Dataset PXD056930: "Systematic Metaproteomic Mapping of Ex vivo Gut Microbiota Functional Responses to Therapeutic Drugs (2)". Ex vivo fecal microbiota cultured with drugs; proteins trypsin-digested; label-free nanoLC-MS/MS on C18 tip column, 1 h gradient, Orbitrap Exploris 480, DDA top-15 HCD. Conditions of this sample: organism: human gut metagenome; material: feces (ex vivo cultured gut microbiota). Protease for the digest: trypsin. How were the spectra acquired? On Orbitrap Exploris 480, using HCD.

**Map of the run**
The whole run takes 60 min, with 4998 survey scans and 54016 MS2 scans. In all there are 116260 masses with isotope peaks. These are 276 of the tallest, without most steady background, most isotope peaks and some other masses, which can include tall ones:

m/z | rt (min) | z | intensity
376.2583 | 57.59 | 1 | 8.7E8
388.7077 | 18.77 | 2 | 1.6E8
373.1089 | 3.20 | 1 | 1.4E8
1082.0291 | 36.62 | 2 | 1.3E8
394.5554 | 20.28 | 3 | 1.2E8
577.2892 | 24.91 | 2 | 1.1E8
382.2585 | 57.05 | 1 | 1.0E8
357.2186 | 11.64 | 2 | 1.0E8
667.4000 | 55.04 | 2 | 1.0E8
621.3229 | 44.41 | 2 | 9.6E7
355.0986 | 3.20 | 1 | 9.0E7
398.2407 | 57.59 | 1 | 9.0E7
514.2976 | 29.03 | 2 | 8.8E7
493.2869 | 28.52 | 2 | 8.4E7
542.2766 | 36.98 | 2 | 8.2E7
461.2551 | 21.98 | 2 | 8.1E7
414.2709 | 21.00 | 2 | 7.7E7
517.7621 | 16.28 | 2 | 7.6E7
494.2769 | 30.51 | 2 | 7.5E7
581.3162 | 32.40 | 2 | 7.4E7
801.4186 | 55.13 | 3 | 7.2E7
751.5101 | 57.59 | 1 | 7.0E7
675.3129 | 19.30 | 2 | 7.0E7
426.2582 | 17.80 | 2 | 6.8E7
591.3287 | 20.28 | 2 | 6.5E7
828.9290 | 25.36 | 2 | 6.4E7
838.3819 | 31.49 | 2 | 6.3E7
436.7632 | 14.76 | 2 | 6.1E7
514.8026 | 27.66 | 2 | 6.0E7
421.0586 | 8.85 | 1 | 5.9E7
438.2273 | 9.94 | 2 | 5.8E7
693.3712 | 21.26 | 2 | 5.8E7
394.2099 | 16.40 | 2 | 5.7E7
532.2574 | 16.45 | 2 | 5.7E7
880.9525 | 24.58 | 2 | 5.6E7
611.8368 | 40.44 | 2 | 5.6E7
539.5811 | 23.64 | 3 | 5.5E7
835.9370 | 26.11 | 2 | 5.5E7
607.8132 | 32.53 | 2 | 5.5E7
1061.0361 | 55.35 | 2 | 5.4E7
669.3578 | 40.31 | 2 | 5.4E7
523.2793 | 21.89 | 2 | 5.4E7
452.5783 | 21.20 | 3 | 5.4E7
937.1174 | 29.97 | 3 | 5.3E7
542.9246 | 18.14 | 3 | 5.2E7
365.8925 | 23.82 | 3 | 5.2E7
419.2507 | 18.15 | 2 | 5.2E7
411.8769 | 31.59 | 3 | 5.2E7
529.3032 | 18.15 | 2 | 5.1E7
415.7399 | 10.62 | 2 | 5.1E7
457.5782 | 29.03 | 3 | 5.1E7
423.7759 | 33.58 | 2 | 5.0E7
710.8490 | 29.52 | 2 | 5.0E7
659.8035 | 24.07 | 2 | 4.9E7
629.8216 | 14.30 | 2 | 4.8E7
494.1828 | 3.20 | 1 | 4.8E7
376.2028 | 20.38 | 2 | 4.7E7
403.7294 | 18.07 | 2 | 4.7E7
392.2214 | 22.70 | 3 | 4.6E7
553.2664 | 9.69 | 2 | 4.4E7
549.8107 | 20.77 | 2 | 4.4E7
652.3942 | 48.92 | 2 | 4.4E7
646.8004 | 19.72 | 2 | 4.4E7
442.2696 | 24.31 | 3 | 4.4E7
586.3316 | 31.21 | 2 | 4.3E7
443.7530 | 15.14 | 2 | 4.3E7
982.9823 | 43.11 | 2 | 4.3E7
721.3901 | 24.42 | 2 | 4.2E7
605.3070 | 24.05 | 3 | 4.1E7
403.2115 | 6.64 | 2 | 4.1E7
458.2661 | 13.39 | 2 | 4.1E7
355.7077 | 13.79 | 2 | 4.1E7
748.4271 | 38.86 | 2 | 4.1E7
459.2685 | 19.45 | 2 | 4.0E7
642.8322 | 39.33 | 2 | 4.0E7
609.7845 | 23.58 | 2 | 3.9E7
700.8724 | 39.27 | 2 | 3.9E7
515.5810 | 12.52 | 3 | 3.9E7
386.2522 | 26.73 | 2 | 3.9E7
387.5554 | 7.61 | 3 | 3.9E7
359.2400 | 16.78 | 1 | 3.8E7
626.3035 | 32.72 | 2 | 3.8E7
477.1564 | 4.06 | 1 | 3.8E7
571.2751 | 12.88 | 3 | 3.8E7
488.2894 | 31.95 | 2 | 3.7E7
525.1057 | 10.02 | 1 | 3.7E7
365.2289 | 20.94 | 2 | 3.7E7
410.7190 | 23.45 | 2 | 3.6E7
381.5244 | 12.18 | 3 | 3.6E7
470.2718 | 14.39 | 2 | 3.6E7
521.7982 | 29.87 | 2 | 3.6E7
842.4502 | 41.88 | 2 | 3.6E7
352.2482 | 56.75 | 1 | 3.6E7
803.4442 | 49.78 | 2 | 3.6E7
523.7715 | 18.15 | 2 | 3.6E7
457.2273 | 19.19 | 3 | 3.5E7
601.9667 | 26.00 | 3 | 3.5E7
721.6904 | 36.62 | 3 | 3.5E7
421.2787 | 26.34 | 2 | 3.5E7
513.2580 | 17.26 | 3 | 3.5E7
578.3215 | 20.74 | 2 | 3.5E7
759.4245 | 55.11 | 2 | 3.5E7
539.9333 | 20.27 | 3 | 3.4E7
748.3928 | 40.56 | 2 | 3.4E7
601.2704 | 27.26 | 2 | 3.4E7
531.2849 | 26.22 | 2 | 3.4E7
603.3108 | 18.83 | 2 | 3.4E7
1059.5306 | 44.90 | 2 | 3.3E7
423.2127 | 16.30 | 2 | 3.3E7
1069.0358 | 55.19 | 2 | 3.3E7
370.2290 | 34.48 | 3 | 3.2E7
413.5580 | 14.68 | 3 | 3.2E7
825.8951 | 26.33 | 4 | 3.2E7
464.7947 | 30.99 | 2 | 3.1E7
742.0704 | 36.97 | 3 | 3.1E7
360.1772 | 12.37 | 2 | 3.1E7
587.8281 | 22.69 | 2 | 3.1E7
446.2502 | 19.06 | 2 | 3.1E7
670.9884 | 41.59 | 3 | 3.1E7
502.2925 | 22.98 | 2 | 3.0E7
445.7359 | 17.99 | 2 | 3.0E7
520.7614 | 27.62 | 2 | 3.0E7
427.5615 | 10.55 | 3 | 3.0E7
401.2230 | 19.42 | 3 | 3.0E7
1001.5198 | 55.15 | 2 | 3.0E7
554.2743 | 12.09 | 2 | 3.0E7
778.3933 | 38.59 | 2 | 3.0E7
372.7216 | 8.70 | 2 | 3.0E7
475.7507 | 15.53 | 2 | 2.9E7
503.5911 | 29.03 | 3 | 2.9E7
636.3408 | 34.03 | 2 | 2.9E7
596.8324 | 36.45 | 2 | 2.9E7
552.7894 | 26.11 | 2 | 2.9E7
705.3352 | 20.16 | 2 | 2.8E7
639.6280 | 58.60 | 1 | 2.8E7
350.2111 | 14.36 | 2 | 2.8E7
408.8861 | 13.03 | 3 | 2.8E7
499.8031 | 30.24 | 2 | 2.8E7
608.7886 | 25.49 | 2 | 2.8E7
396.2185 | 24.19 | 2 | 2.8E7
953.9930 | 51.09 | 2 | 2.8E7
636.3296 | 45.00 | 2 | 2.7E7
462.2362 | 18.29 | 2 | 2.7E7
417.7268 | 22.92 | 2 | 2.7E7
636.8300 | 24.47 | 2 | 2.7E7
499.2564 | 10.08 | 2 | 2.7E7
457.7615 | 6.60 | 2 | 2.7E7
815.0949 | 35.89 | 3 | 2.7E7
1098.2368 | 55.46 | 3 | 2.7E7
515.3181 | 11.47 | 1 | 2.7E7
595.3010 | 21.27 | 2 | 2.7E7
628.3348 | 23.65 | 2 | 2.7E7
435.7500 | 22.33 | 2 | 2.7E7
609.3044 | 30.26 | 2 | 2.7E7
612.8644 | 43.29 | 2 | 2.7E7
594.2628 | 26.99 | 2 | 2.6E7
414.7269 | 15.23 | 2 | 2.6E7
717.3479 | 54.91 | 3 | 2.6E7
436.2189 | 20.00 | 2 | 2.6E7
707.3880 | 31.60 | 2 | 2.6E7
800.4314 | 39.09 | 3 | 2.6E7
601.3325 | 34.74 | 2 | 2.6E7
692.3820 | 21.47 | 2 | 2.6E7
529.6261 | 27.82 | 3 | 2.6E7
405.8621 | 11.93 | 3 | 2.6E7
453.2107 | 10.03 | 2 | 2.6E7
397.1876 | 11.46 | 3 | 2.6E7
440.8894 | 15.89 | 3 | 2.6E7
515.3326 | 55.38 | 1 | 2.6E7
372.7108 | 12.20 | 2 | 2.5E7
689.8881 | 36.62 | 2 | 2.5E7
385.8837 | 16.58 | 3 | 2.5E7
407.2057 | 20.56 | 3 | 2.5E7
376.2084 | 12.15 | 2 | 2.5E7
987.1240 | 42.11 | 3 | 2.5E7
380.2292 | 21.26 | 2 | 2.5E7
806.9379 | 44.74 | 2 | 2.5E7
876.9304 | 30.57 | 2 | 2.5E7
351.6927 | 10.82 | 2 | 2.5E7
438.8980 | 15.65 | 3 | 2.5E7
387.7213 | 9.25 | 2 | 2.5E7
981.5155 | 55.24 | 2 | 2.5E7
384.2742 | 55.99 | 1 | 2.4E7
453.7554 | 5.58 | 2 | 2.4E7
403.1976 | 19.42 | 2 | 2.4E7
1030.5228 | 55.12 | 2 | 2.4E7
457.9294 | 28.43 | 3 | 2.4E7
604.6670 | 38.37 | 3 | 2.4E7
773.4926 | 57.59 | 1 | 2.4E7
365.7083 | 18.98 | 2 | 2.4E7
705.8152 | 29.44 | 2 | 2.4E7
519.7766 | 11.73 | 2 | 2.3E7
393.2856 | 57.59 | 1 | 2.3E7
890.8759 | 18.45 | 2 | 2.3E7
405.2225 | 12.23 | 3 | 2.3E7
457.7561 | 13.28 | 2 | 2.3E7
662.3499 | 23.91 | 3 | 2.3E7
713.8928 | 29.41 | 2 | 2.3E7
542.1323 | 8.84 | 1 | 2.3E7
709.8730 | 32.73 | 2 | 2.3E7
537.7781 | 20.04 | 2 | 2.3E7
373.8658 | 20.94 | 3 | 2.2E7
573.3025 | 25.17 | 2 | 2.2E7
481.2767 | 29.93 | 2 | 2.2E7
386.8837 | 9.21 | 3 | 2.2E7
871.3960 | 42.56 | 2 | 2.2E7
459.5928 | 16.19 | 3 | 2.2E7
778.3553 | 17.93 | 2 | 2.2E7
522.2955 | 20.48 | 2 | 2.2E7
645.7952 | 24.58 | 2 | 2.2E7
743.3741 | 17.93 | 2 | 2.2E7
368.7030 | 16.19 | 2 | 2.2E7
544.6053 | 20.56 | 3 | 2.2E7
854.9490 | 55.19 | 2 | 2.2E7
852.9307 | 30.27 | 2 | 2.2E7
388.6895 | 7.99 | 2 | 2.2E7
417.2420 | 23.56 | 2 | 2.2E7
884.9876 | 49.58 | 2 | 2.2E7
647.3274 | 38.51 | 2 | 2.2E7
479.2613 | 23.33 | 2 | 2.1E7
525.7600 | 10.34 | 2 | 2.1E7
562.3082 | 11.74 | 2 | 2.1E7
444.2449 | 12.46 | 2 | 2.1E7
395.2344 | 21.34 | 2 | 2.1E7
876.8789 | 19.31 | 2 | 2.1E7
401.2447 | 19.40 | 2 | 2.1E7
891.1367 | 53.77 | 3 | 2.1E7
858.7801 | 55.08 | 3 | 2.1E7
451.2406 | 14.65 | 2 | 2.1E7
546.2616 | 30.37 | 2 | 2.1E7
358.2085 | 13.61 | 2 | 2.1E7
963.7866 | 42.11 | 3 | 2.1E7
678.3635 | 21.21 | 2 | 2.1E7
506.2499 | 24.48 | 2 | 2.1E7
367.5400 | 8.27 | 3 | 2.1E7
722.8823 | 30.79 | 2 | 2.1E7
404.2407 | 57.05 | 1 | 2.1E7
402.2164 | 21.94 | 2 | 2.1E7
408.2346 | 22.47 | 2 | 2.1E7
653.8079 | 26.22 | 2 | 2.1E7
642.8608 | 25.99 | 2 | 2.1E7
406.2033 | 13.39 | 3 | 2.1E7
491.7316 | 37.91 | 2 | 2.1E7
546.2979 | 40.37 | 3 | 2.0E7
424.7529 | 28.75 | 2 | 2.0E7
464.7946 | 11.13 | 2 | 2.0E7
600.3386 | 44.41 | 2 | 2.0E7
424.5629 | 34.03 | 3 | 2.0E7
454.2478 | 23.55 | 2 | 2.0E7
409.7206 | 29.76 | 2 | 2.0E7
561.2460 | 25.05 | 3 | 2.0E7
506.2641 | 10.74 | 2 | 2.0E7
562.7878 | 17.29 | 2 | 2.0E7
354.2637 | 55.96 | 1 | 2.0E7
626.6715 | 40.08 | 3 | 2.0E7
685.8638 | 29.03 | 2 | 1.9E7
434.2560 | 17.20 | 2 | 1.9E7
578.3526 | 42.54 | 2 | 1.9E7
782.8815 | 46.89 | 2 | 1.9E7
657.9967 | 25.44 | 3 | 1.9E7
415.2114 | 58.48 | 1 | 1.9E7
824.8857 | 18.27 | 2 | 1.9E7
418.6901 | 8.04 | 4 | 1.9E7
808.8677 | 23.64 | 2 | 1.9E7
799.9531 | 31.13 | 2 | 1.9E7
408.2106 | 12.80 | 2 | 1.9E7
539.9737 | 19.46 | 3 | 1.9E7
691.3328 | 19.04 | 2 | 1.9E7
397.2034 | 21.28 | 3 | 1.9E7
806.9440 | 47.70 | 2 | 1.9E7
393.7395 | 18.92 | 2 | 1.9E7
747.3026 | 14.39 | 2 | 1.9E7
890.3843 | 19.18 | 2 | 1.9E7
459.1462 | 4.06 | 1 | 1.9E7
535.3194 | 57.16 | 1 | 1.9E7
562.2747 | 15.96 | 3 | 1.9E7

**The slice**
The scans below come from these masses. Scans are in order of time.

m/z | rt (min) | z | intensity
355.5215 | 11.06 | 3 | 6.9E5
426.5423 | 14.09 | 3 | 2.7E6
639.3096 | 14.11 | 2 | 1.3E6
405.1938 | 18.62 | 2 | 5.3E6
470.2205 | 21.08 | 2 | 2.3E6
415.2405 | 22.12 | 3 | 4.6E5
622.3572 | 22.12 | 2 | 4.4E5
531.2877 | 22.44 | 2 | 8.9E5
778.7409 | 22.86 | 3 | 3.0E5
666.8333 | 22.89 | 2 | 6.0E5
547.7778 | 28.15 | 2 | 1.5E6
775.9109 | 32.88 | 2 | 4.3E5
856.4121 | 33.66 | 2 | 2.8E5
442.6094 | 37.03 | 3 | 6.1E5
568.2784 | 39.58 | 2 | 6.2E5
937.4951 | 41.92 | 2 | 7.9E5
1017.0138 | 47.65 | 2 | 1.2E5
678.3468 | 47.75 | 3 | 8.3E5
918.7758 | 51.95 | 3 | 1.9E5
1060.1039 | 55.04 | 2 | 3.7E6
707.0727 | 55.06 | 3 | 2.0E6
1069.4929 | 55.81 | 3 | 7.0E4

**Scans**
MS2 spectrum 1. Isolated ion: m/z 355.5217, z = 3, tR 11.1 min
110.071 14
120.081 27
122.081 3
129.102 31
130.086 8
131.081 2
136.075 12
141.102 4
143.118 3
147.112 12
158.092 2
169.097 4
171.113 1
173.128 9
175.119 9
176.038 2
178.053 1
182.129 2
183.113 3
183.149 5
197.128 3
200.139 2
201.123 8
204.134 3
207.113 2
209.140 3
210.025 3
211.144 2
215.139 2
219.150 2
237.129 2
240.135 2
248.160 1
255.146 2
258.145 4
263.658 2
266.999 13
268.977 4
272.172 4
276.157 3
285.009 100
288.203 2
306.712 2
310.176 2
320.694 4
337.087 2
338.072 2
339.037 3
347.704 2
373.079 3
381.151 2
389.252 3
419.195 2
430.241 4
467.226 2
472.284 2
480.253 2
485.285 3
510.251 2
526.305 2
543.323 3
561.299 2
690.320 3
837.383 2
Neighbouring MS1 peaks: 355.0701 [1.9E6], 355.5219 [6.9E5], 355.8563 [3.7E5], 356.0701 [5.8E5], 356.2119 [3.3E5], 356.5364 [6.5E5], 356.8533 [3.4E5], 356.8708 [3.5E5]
Best candidate: KVFGDHAYK (very high, 98%)
Annotation: 110.071 immonium H, 120.081 immonium F, 129.102 y1-H2O, 130.086 y1-NH3, 136.075 immonium Y, 147.112 y1, 211.144 b2-NH3, 310.176 y2, 381.151 internal GDHA, 419.195 y7²⁺, 690.320 y6, 837.383 y7

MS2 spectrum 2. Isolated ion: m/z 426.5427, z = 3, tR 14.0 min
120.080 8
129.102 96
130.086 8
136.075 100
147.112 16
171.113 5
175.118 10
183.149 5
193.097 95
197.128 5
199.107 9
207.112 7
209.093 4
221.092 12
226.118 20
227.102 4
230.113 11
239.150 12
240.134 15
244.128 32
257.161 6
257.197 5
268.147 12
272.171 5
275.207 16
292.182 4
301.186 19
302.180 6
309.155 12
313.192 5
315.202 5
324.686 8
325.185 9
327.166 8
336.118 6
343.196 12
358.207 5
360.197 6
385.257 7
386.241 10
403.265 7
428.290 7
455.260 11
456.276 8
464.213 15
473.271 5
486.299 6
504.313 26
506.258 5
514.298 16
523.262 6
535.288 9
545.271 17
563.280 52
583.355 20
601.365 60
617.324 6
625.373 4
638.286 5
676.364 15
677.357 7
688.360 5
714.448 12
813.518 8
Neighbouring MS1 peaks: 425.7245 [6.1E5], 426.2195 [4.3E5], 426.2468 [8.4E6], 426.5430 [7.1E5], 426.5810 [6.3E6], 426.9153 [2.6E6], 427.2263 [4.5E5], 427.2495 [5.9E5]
Best candidate: KEGPVEDYANR (low, 55%)
Annotation: 136.075 immonium Y, 175.118 y1, 240.134 b2-H2O, 360.197 y3, 523.262 y4, 638.286 y5

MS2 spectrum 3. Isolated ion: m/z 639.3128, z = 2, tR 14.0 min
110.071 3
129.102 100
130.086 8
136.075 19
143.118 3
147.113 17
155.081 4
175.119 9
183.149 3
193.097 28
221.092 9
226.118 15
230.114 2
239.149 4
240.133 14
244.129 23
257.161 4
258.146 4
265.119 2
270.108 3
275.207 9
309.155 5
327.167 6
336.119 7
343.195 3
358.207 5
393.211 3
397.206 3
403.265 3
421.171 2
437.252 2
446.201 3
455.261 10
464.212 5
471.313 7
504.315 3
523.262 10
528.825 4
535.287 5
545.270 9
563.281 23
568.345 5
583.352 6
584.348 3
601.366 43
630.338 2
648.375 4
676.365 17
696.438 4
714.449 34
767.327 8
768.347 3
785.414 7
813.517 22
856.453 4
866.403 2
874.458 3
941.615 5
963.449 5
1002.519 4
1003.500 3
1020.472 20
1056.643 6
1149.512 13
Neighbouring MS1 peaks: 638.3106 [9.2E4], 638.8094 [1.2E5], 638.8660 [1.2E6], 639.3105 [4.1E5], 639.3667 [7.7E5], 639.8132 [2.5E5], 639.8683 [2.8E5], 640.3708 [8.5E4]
Best candidate: KEGPVEDYANR (very high, 99%)
Annotation: 136.075 immonium Y, 175.119 y1, 240.133 b2-H2O, 258.146 b2, 523.262 y4, 767.327 y6, 866.403 y7, 963.449 y8, 1020.472 y9, 1149.512 y10

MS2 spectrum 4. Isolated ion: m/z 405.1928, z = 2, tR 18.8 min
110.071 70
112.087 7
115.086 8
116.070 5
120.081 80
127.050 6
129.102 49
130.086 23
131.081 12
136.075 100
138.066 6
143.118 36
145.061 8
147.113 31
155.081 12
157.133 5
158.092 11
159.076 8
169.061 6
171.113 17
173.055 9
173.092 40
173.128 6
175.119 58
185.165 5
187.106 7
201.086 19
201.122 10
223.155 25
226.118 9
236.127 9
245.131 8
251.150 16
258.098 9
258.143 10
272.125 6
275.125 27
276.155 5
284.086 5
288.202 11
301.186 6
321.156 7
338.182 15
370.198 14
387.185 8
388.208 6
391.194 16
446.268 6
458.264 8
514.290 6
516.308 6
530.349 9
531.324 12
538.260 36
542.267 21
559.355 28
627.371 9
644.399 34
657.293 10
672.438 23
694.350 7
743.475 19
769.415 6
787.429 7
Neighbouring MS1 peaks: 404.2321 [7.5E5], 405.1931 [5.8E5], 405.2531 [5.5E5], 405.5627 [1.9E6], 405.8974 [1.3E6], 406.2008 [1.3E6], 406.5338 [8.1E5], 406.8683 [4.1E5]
Best candidate: N[+0.9840]GVFTDR (very high, 98%)
Annotation: 112.087 immonium R-NH3, 120.081 immonium F, 145.061 a2, 158.092 y1-NH3, 173.055 b2, 175.119 y1, 272.125 b3, 391.194 y3, 538.260 y4, 694.350 y6

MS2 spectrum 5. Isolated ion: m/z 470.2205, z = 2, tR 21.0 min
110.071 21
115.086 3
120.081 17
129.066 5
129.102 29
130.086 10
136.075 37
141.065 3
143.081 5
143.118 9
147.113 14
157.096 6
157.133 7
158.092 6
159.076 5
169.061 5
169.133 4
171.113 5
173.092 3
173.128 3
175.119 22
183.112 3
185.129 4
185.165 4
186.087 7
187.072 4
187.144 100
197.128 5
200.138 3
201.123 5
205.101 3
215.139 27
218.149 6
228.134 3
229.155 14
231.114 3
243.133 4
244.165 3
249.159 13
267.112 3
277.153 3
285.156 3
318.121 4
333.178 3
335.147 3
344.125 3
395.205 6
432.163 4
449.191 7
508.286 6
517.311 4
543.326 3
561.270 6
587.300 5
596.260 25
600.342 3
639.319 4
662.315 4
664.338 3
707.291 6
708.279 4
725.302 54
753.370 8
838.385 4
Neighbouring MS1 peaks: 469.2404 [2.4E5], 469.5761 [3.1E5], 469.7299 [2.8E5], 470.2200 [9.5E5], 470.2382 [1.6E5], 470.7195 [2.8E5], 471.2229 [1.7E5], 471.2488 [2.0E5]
Best candidate: TLEFNC[+57.0215]R (very high, 98%)
Annotation: 120.081 immonium F, 158.092 y1-NH3, 175.119 y1, 187.144 a2, 197.128 b2-H2O, 215.139 b2, 243.133 internal LE, 318.121 y2-NH3, 335.147 y2, 432.163 y3-NH3, 449.191 y3, 596.260 y4, 707.291 y5-H2O, 708.279 y5-NH3, 725.302 y5, 838.385 y6

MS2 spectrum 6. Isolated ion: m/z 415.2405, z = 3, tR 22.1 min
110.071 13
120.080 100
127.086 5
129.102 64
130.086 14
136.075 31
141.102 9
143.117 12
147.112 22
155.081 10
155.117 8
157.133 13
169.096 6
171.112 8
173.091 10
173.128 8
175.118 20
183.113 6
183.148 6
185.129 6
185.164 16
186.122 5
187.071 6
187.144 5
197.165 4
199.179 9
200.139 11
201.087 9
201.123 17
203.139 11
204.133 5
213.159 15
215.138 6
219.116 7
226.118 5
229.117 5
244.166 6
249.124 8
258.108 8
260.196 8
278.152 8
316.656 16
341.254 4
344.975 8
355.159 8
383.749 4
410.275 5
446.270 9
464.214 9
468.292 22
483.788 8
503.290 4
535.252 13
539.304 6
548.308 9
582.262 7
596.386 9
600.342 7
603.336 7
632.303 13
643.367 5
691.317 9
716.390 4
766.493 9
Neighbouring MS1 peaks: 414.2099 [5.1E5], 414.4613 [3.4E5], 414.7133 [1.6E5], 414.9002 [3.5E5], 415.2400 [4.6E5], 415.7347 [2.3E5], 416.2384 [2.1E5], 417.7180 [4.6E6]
Best candidate: KVLISAPAGEMK (high, 90%)
Annotation: 129.102 y1-H2O, 130.086 y1-NH3, 147.112 y1, 278.152 y2, 316.656 y6²⁺, 341.254 b3, 464.214 y4, 483.788 b10²⁺, 535.252 y5, 632.303 y6

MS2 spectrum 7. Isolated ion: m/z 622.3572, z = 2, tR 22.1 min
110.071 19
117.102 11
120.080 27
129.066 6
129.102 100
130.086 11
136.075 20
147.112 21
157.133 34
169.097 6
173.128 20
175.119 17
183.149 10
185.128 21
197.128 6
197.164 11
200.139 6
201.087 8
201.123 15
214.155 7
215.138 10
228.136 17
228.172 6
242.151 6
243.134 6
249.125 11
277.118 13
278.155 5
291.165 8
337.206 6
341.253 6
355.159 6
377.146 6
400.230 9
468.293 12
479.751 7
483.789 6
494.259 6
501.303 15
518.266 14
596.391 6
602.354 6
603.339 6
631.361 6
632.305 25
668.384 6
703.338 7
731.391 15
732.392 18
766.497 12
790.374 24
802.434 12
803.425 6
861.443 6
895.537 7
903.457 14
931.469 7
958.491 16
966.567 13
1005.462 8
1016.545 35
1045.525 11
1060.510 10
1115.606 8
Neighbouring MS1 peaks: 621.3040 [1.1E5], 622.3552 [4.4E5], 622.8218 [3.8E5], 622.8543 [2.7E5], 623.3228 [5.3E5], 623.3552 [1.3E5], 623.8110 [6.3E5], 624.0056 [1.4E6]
The same neutral mass as scan 6, at another charge and at about the same time. The peaks in common include scan 6's b3, b10²⁺, y1, y2 and y6.
Best candidate: KVLISAPAGEMK (very high, 99%)
Annotation: 129.102 y1-H2O, 130.086 y1-NH3, 147.112 y1, 228.172 b2, 278.155 y2, 341.253 b3, 355.159 internal PAGE, 483.789 b10²⁺, 632.305 y6, 703.338 y7, 790.374 y8, 903.457 y9, 966.567 b10, 1016.545 y10, 1115.606 y11
Looks chimeric with: ALEEAGAEVEVK (2+, m/z 622.82): 185.128 b2, 731.391 y7, 802.434 y8, 931.469 y9, 1060.510 y10

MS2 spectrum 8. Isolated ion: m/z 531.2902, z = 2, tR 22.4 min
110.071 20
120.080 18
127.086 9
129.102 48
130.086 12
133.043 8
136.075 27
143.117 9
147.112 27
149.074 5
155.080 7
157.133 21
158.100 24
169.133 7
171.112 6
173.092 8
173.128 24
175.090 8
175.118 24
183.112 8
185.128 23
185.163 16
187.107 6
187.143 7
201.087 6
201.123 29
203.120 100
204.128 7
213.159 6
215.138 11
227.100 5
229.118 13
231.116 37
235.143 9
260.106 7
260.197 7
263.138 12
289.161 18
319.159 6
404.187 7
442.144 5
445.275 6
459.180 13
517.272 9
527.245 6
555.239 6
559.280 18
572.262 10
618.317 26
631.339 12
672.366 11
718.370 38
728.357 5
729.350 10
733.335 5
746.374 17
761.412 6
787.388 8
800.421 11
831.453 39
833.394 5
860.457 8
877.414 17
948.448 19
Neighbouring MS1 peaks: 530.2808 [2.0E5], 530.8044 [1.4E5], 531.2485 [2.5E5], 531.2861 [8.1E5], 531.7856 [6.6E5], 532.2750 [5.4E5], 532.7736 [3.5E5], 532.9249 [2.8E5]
Best candidate: MVISGENAIK (very high, 99%)
Annotation: 129.102 y1-H2O, 130.086 y1-NH3, 147.112 y1, 203.120 a2, 231.116 b2, 260.197 y2, 445.275 y4, 631.339 y6, 718.370 y7, 831.453 y8

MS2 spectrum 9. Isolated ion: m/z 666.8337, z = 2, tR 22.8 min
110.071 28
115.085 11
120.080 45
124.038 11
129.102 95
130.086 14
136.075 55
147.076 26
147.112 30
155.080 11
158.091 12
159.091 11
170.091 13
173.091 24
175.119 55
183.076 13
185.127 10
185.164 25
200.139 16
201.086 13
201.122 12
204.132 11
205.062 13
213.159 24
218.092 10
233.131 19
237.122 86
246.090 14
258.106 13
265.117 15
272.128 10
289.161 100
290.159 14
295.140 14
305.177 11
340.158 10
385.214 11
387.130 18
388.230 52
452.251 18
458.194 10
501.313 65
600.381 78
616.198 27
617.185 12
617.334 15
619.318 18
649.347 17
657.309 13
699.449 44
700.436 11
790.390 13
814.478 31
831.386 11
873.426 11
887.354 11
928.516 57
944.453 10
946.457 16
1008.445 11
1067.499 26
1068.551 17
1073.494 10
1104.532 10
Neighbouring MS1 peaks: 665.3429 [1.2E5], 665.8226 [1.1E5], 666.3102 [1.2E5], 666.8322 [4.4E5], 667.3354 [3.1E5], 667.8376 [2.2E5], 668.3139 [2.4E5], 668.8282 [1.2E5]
Best candidate: EAGM[+15.9949]NDVVLVGGR (very high, 99%)
Annotation: 158.091 y1-NH3, 173.091 a2, 175.119 y1, 183.076 b2-H2O, 201.086 b2, 258.106 b3, 289.161 y3, 387.130 b4-H2O, 388.230 y4, 501.313 y5, 600.381 y6, 616.198 b6-H2O, 617.185 b6-NH3, 699.449 y7, 814.478 y8, 928.516 y9

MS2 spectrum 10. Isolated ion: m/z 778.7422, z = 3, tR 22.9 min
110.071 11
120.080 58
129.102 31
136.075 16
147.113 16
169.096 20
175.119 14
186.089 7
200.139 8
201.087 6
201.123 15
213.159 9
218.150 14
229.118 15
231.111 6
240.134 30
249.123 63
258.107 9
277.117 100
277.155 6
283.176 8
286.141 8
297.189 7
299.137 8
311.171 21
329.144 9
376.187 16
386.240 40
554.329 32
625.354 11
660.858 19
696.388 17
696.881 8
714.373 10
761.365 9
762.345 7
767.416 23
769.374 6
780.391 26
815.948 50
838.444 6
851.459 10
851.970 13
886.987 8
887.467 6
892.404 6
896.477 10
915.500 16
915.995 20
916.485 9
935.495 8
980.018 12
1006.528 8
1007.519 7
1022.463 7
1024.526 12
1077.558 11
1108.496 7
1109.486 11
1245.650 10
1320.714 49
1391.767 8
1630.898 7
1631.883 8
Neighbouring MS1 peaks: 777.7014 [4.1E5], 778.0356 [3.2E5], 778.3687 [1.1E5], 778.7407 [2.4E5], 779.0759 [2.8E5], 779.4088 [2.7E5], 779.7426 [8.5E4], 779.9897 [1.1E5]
Best candidate: FEVEGAAPAAAPAKQEAAAPAPAAK (very high, 99%)
Annotation: 120.080 immonium F, 129.102 y1-H2O, 147.113 y1, 169.096 internal AP, 200.139 y2-H2O, 201.087 internal EA, 201.123 y2-NH3, 218.150 y2, 229.118 internal EV, 240.134 internal AAP, 249.123 a2, 258.107 internal QE, 277.117 b2, 286.141 internal VEG, 311.171 internal AAPA, 329.144 internal QEA, 376.187 b3, 386.240 y4, 554.329 y6, 660.858 y14²⁺, 696.388 y15²⁺, 767.416 y17²⁺, 815.948 y18²⁺, 851.459 y19²⁺, 886.987 y20²⁺, 896.477 y10, 915.500 y21²⁺, 915.995 y21²⁺ isotope, 980.018 y22²⁺, 1006.528 y11-H2O, 1007.519 y11-NH3, 1024.526 y11, 1320.714 y14, 1391.767 y15, 1630.898 y18

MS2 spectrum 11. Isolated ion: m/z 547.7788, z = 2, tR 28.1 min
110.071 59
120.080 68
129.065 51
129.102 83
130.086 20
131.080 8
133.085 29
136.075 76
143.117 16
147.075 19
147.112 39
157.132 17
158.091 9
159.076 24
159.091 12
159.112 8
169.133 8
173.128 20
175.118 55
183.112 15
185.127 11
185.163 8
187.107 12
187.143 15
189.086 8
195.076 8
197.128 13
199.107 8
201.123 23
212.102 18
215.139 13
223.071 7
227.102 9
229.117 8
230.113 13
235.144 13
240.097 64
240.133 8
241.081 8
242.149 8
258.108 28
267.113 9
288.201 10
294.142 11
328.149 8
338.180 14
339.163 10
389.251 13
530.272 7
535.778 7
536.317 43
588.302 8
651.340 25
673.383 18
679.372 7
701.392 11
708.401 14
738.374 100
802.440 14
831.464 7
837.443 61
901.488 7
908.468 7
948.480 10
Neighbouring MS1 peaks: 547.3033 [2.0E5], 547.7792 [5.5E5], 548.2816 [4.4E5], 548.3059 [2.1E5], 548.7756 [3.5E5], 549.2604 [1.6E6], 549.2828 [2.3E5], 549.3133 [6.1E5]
Best candidate: EQVSDFTLR (very high, 99%)
Annotation: 120.080 immonium F, 158.091 y1-NH3, 175.118 y1, 230.113 a2, 240.097 b2-H2O, 241.081 b2-NH3, 258.108 b2, 288.201 y2, 339.163 b3-H2O, 389.251 y3, 536.317 y4, 651.340 y5, 738.374 y6, 837.443 y7, 948.480 y8-NH3

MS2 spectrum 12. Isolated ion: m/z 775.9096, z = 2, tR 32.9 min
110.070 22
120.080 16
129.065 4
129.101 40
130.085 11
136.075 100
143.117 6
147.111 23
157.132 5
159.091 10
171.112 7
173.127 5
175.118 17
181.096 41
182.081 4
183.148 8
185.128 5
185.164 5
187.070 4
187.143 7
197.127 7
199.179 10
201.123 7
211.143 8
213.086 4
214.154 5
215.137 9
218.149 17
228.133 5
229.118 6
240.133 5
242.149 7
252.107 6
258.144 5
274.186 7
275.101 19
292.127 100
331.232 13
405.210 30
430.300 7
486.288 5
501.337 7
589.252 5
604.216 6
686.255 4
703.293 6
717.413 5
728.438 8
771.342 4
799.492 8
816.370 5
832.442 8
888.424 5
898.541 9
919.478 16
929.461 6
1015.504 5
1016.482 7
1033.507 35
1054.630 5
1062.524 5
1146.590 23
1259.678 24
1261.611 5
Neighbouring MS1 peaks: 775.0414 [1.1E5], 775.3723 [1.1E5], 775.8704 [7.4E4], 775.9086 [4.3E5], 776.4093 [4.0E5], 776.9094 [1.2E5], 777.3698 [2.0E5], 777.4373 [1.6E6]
Best candidate: YQLINSDSEAVLAK (very high, 99%)
Annotation: 129.101 y1-H2O, 130.085 y1-NH3, 136.075 immonium Y, 143.117 internal AV-CO, 147.111 y1, 157.132 internal LA-CO, 171.112 internal AV, 185.128 internal LA, 201.123 y2-NH3, 214.154 internal QL-CO, 218.149 y2, 228.133 internal IN, 242.149 internal QL, 275.101 b2-NH3, 292.127 b2, 331.232 y3, 405.210 b3, 430.300 y4, 501.337 y5, 717.413 y7, 832.442 y8, 1015.504 y10-H2O, 1016.482 y10-NH3, 1033.507 y10, 1146.590 y11, 1259.678 y12

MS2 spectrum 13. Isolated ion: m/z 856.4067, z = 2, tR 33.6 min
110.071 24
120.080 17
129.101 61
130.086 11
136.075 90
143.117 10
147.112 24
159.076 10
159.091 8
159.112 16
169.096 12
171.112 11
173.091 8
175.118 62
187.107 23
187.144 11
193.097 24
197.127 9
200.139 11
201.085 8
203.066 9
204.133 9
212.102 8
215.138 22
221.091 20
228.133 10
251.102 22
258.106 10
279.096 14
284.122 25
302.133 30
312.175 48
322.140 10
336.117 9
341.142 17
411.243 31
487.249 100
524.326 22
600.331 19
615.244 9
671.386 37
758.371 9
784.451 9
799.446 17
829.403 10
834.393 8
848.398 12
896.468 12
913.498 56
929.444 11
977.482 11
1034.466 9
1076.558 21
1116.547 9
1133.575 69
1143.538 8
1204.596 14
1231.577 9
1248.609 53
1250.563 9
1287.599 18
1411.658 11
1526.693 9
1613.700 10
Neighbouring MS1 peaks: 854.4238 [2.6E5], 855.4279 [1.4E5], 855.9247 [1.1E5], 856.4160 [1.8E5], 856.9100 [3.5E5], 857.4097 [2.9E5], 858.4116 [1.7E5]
Best candidate: not identified

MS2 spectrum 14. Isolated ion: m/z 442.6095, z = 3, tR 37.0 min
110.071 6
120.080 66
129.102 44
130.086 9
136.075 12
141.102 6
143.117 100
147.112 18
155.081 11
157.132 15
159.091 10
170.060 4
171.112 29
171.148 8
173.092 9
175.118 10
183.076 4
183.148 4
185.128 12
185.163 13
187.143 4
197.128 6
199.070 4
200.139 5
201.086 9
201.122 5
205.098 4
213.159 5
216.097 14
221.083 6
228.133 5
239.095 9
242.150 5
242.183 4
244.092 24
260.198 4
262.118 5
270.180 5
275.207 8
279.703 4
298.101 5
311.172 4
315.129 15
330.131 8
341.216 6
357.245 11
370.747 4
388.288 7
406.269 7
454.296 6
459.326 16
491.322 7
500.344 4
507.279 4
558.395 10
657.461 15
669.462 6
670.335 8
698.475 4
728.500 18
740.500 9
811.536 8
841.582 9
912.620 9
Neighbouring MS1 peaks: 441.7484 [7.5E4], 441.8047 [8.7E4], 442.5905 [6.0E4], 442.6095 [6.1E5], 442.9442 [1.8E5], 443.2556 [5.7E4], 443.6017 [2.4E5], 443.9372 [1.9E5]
Best candidate: GLNEALAVVALKK (very high, 99%)
Annotation: 129.102 y1-H2O, 130.086 y1-NH3, 143.117 a2, 147.112 y1, 171.112 b2, 270.180 internal AVV, 275.207 y2, 279.703 y5²⁺, 315.129 internal NEA, 341.216 internal AVVA, 388.288 y3, 459.326 y4, 558.395 y5, 657.461 y6, 728.500 y7, 841.582 y8, 912.620 y9

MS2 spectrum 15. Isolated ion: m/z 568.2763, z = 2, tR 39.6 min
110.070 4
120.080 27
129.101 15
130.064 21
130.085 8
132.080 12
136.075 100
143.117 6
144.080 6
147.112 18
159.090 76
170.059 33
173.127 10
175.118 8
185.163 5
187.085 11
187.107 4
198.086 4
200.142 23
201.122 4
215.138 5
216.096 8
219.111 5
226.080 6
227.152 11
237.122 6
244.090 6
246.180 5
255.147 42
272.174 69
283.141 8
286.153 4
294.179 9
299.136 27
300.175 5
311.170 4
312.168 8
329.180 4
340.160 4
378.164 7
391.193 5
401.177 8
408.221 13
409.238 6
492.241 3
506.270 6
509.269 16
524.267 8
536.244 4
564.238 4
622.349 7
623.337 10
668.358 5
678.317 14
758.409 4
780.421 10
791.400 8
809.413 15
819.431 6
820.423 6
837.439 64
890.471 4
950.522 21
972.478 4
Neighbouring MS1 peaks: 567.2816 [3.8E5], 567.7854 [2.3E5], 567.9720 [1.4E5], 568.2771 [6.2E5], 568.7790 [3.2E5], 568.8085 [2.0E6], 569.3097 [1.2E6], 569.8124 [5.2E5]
Best candidate: YYWVDYVK (very high, 99%)
Annotation: 129.101 y1-H2O, 130.085 y1-NH3, 136.075 immonium Y, 147.112 y1, 159.090 immonium W, 246.180 y2, 299.136 a2, 312.168 y5²⁺, 378.164 internal VDY, 401.177 internal WVD, 409.238 y3, 524.267 y4, 564.238 internal YWVD, 623.337 y5, 791.400 y6-H2O, 809.413 y6, 972.478 y7
Looks chimeric with: WLGGTLTNFK (2+, m/z 568.81): 294.179 y2, 408.221 y3, 509.269 y4, 622.349 y5, 780.421 y7, 837.439 y8, 950.522 y9

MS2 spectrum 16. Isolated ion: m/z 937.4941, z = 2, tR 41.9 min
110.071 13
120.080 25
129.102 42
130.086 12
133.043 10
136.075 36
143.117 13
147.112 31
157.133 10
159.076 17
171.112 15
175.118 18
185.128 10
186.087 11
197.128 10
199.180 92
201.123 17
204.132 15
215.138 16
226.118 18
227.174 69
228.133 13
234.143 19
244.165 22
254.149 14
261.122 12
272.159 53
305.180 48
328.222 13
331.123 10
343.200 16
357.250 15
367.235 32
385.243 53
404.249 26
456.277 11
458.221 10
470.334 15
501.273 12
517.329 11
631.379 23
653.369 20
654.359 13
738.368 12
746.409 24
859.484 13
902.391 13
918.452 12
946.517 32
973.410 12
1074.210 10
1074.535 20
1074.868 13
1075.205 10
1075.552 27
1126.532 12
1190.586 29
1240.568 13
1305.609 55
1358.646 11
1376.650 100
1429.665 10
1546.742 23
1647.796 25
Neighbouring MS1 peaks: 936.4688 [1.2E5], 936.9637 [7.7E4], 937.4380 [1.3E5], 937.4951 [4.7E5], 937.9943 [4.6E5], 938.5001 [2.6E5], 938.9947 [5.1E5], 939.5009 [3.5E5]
Best candidate: IITGIADDESLDNLVASK (very high, 99%)
Annotation: 129.102 y1-H2O, 130.086 y1-NH3, 143.117 internal GI-CO, 147.112 y1, 157.133 internal IA-CO, 159.076 internal TG, 171.112 internal GI, 185.128 internal IA, 197.128 internal IT-H2O, 199.180 a2, 201.123 internal SL, 215.138 internal IT, 227.174 b2, 228.133 internal NL, 234.143 y2, 254.149 internal ITG-H2O, 272.159 internal ITG, 305.180 y3, 328.222 b3, 357.250 a4, 367.235 b4-H2O, 385.243 b4, 404.249 y4, 517.329 y5, 631.379 y6, 859.484 y8, 946.517 y9, 1075.552 y10, 1190.586 y11, 1305.609 y12, 1358.646 y13-H2O, 1376.650 y13, 1546.742 y15, 1647.796 y16

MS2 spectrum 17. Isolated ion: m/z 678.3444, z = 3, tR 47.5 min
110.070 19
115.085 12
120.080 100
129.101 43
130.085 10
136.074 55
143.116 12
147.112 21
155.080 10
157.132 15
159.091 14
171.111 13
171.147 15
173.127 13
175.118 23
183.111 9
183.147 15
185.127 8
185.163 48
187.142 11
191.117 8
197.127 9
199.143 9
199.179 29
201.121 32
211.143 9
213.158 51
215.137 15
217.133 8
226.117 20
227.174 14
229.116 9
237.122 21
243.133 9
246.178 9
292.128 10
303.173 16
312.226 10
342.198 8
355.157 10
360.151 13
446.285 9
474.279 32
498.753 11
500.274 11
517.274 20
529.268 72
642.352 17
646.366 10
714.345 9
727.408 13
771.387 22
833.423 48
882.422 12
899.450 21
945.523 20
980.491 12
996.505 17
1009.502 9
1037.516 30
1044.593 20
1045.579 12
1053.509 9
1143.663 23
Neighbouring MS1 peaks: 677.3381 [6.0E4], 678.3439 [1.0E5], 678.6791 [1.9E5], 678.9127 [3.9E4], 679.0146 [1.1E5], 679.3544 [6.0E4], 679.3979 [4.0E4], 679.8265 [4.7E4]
Best candidate: RFGIPFDFGPQEIPEQR (very high, 99%)
Annotation: 120.080 immonium F, 175.118 y1, 303.173 y2, 355.157 internal PQE, 360.151 internal PFD, 446.285 a4, 474.279 b4, 498.753 y8²⁺, 529.268 y4, 642.352 y5, 771.387 y6, 833.423 b7, 882.422 y7-NH3, 899.450 y7, 980.491 b8, 996.505 y8, 1037.516 b9

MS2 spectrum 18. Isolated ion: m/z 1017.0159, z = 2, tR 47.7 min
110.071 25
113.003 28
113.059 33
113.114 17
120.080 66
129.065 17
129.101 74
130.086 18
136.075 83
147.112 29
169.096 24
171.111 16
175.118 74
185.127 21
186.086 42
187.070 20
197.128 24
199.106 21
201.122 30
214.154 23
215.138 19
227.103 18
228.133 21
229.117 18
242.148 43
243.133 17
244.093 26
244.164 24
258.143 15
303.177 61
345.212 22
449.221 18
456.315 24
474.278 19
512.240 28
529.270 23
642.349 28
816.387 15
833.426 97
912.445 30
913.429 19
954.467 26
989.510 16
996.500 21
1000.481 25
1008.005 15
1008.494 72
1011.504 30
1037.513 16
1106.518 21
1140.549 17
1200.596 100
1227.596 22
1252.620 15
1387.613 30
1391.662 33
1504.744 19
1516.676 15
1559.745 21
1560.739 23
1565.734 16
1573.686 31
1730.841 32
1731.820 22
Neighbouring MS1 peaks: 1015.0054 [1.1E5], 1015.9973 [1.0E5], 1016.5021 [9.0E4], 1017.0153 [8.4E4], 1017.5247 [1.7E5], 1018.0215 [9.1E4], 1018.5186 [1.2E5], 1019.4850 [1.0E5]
Same neutral mass as scan 17, at another charge and at about the same time. Recurring here: that scan's b4, b7, b9, y1, y2, y4, y5 and y8.
Best candidate: RFGIPFDFGPQEIPEQR (high, 90%)
Annotation: 120.080 immonium F, 175.118 y1, 303.177 y2, 474.278 b4, 512.240 y4-NH3, 529.270 y4, 642.349 y5, 816.387 b7-NH3, 833.426 b7, 996.500 y8, 1008.005 precursor-H2O²⁺, 1008.494 precursor-NH3²⁺, 1037.513 b9, 1200.596 y10, 1391.662 b12, 1504.744 b13, 1559.745 y13, 1560.739 y13 isotope, 1730.841 b15

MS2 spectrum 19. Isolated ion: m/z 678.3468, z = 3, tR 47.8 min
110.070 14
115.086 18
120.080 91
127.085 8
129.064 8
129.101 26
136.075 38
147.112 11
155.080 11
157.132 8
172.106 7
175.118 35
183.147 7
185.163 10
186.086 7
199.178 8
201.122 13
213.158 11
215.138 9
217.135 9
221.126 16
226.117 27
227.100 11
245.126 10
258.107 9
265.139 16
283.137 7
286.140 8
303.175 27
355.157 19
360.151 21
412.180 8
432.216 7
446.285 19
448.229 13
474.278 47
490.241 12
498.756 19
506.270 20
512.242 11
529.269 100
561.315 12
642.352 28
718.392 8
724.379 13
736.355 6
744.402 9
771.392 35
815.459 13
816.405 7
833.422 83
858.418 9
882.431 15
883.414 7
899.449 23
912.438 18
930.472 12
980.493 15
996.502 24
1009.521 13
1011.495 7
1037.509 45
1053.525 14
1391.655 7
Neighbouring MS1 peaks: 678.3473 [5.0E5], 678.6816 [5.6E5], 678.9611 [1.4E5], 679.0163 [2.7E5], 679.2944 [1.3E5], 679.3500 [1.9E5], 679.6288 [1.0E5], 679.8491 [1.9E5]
Same neutral mass as scan 18, at another charge and at about the same time. Shared peaks include scan 18's b7, b9, b12, y1, y2, y4, y5 and y8.
Best candidate: RFGIPFDFGPQEIPEQR (very high, 99%)
Annotation: 120.080 immonium F, 127.085 internal GP-CO, 155.080 internal GP, 175.118 y1, 226.117 internal PQ, 227.100 internal PE, 245.126 internal PF, 258.107 internal QE, 265.139 y4²⁺, 283.137 internal GPQ, 303.175 y2, 355.157 internal PQE, 360.151 internal PFD, 412.180 internal GPQE, 432.216 y3, 446.285 a4, 474.278 b4, 490.241 y8-NH3²⁺, 498.756 y8²⁺, 512.242 y4-NH3, 529.269 y4, 642.352 y5, 718.392 b6, 771.392 y6, 816.405 b7-NH3, 833.422 b7, 882.431 y7-NH3, 899.449 y7, 980.493 b8, 996.502 y8, 1009.521 a9, 1037.509 b9, 1053.525 y9, 1391.655 b12

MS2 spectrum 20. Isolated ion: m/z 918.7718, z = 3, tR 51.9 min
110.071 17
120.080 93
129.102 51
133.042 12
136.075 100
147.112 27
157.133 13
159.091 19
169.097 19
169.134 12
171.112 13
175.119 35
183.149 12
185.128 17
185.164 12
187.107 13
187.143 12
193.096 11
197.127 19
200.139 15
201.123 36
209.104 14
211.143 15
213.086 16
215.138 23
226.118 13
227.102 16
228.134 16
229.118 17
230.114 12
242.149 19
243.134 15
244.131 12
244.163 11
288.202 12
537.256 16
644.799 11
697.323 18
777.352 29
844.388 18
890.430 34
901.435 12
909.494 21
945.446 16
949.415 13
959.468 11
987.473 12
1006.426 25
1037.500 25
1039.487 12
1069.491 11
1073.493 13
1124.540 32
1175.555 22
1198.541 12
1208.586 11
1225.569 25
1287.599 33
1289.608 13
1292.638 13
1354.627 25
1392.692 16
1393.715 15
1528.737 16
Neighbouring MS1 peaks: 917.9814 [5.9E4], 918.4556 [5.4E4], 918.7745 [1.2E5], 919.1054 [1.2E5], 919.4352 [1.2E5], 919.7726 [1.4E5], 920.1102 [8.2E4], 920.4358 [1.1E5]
Best candidate: ADRQPEFTQVDIETSFLNMDEIR (very high, 99%)
Annotation: 120.080 immonium F, 175.119 y1, 288.202 y2, 537.256 b9²⁺, 697.323 b6, 777.352 y6, 844.388 b7, 890.430 y7, 945.446 b8, 1037.500 y8, 1073.493 b9, 1124.540 y9, 1225.569 y10, 1287.599 b11, 1354.627 y11

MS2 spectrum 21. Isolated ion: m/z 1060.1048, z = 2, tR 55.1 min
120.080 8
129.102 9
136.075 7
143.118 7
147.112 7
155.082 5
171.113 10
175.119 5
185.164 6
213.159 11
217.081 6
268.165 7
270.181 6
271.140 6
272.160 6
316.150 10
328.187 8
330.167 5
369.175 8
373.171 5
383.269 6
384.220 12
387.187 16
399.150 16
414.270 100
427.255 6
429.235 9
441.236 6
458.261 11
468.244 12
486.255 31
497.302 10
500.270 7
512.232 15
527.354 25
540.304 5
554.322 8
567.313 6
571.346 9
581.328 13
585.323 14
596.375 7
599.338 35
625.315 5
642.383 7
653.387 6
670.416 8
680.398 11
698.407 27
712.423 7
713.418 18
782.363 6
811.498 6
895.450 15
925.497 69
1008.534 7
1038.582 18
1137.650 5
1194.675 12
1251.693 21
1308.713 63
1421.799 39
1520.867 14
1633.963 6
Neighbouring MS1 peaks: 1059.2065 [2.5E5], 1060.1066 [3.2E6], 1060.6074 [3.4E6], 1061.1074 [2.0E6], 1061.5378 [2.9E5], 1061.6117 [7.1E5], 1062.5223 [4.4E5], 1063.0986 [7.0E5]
Best candidate: GLTDVLVIGGGVIPDADIPGLK (very high, 99%)
Annotation: 129.102 y1-H2O, 143.118 a2, 147.112 y1, 155.082 internal PG, 171.113 b2, 185.164 internal VL-CO, 213.159 internal VL, 217.081 internal TD, 268.165 internal IPG, 270.181 internal VIG, 271.140 internal GGGV, 272.160 b3, 316.150 internal TDV, 328.187 internal DVL, 330.167 internal LTD, 369.175 b4-H2O, 387.187 b4, 399.150 internal PDAD, 414.270 y4, 427.255 internal DVLV, 429.235 internal LTDV, 458.261 a5, 468.244 b5-H2O, 486.255 b5, 512.232 internal PDADI, 527.354 y5, 571.346 a6, 581.328 b6-H2O, 599.338 b6, 642.383 y6, 670.416 a7, 680.398 b7-H2O, 698.407 b7, 713.418 y7, 811.498 b8, 925.497 y9, 1038.582 y10, 1137.650 y11, 1194.675 y12, 1251.693 y13, 1308.713 y14, 1421.799 y15, 1520.867 y16, 1633.963 y17

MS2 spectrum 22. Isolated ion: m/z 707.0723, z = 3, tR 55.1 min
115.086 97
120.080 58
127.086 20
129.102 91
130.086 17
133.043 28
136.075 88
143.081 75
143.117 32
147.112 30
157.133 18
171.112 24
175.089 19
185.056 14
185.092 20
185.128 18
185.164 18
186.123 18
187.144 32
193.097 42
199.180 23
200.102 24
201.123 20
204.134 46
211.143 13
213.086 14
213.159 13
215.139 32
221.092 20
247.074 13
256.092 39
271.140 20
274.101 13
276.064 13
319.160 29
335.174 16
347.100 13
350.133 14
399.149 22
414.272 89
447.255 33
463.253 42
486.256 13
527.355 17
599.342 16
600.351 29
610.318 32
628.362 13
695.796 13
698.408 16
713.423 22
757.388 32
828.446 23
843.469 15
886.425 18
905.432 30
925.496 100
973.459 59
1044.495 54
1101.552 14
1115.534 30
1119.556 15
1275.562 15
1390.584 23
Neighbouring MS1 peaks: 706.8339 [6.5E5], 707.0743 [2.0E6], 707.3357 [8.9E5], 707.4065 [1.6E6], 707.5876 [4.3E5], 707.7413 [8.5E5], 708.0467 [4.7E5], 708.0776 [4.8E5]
Same neutral mass as scan 21, at another charge and at about the same time. Shared peaks include that scan's b5, b6, b7, y1, y4, y5, y7 and y9.
Best candidate: GLTDVLVIGGGVIPDADIPGLK (high, 90%)
Annotation: 129.102 y1-H2O, 130.086 y1-NH3, 143.117 a2, 147.112 y1, 171.112 b2, 271.140 internal GGGV, 399.149 internal PDAD, 414.272 y4, 463.253 y9²⁺, 486.256 b5, 527.355 y5, 599.342 b6, 698.408 b7, 713.423 y7, 828.446 y8, 925.496 y9

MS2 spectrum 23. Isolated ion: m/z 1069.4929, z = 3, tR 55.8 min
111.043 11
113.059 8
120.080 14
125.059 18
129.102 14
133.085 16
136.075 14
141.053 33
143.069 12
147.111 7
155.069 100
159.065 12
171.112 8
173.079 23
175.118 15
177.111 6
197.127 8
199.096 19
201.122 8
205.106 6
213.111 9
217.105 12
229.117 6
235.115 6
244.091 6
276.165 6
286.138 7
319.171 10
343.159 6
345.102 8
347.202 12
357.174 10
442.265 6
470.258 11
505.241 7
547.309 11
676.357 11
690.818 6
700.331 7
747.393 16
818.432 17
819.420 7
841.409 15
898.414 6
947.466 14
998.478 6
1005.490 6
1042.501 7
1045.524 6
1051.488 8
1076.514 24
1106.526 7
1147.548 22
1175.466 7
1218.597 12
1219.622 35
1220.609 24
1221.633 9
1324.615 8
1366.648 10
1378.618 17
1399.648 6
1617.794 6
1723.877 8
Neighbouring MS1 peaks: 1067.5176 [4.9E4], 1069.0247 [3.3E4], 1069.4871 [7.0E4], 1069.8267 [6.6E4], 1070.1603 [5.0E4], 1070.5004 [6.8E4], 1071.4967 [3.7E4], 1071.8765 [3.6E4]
Best candidate: LAGDLPENWSDTVMDALC[+57.0215]AAEEAAETVATR (high, 90%)
Annotation: 175.118 y1, 244.091 internal AGD, 276.165 y2, 286.138 internal GDL, 347.202 y3, 357.174 b4, 442.265 a5, 470.258 b5, 547.309 y5, 676.357 y6, 747.393 y7, 818.432 y8, 947.466 y9, 1076.514 y10, 1147.548 y11, 1218.597 y12, 1378.618 y13

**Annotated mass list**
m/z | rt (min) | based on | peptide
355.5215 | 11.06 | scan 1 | KVFGDHAYK
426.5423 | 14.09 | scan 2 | KEGPVEDYANR (uncertain)
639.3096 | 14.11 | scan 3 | KEGPVEDYANR
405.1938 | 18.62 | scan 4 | N[+0.9840]GVFTDR
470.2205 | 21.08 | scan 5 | TLEFNC[+57.0215]R
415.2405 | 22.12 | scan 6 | KVLISAPAGEMK
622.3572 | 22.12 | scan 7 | KVLISAPAGEMK
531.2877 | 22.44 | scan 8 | MVISGENAIK
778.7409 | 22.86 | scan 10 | FEVEGAAPAAAPAKQEAAAPAPAAK
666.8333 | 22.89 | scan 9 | EAGM[+15.9949]NDVVLVGGR
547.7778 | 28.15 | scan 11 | EQVSDFTLR
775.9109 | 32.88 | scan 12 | YQLINSDSEAVLAK
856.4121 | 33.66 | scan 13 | unknown
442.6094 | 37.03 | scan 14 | GLNEALAVVALKK
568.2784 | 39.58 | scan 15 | YYWVDYVK
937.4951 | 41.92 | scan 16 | IITGIADDESLDNLVASK
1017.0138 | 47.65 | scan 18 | RFGIPFDFGPQEIPEQR
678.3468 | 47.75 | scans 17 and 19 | RFGIPFDFGPQEIPEQR
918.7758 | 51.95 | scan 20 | ADRQPEFTQVDIETSFLNMDEIR
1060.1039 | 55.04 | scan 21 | GLTDVLVIGGGVIPDADIPGLK
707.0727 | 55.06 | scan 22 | GLTDVLVIGGGVIPDADIPGLK
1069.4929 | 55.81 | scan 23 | LAGDLPENWSDTVMDALC[+57.0215]AAEEAAETVATR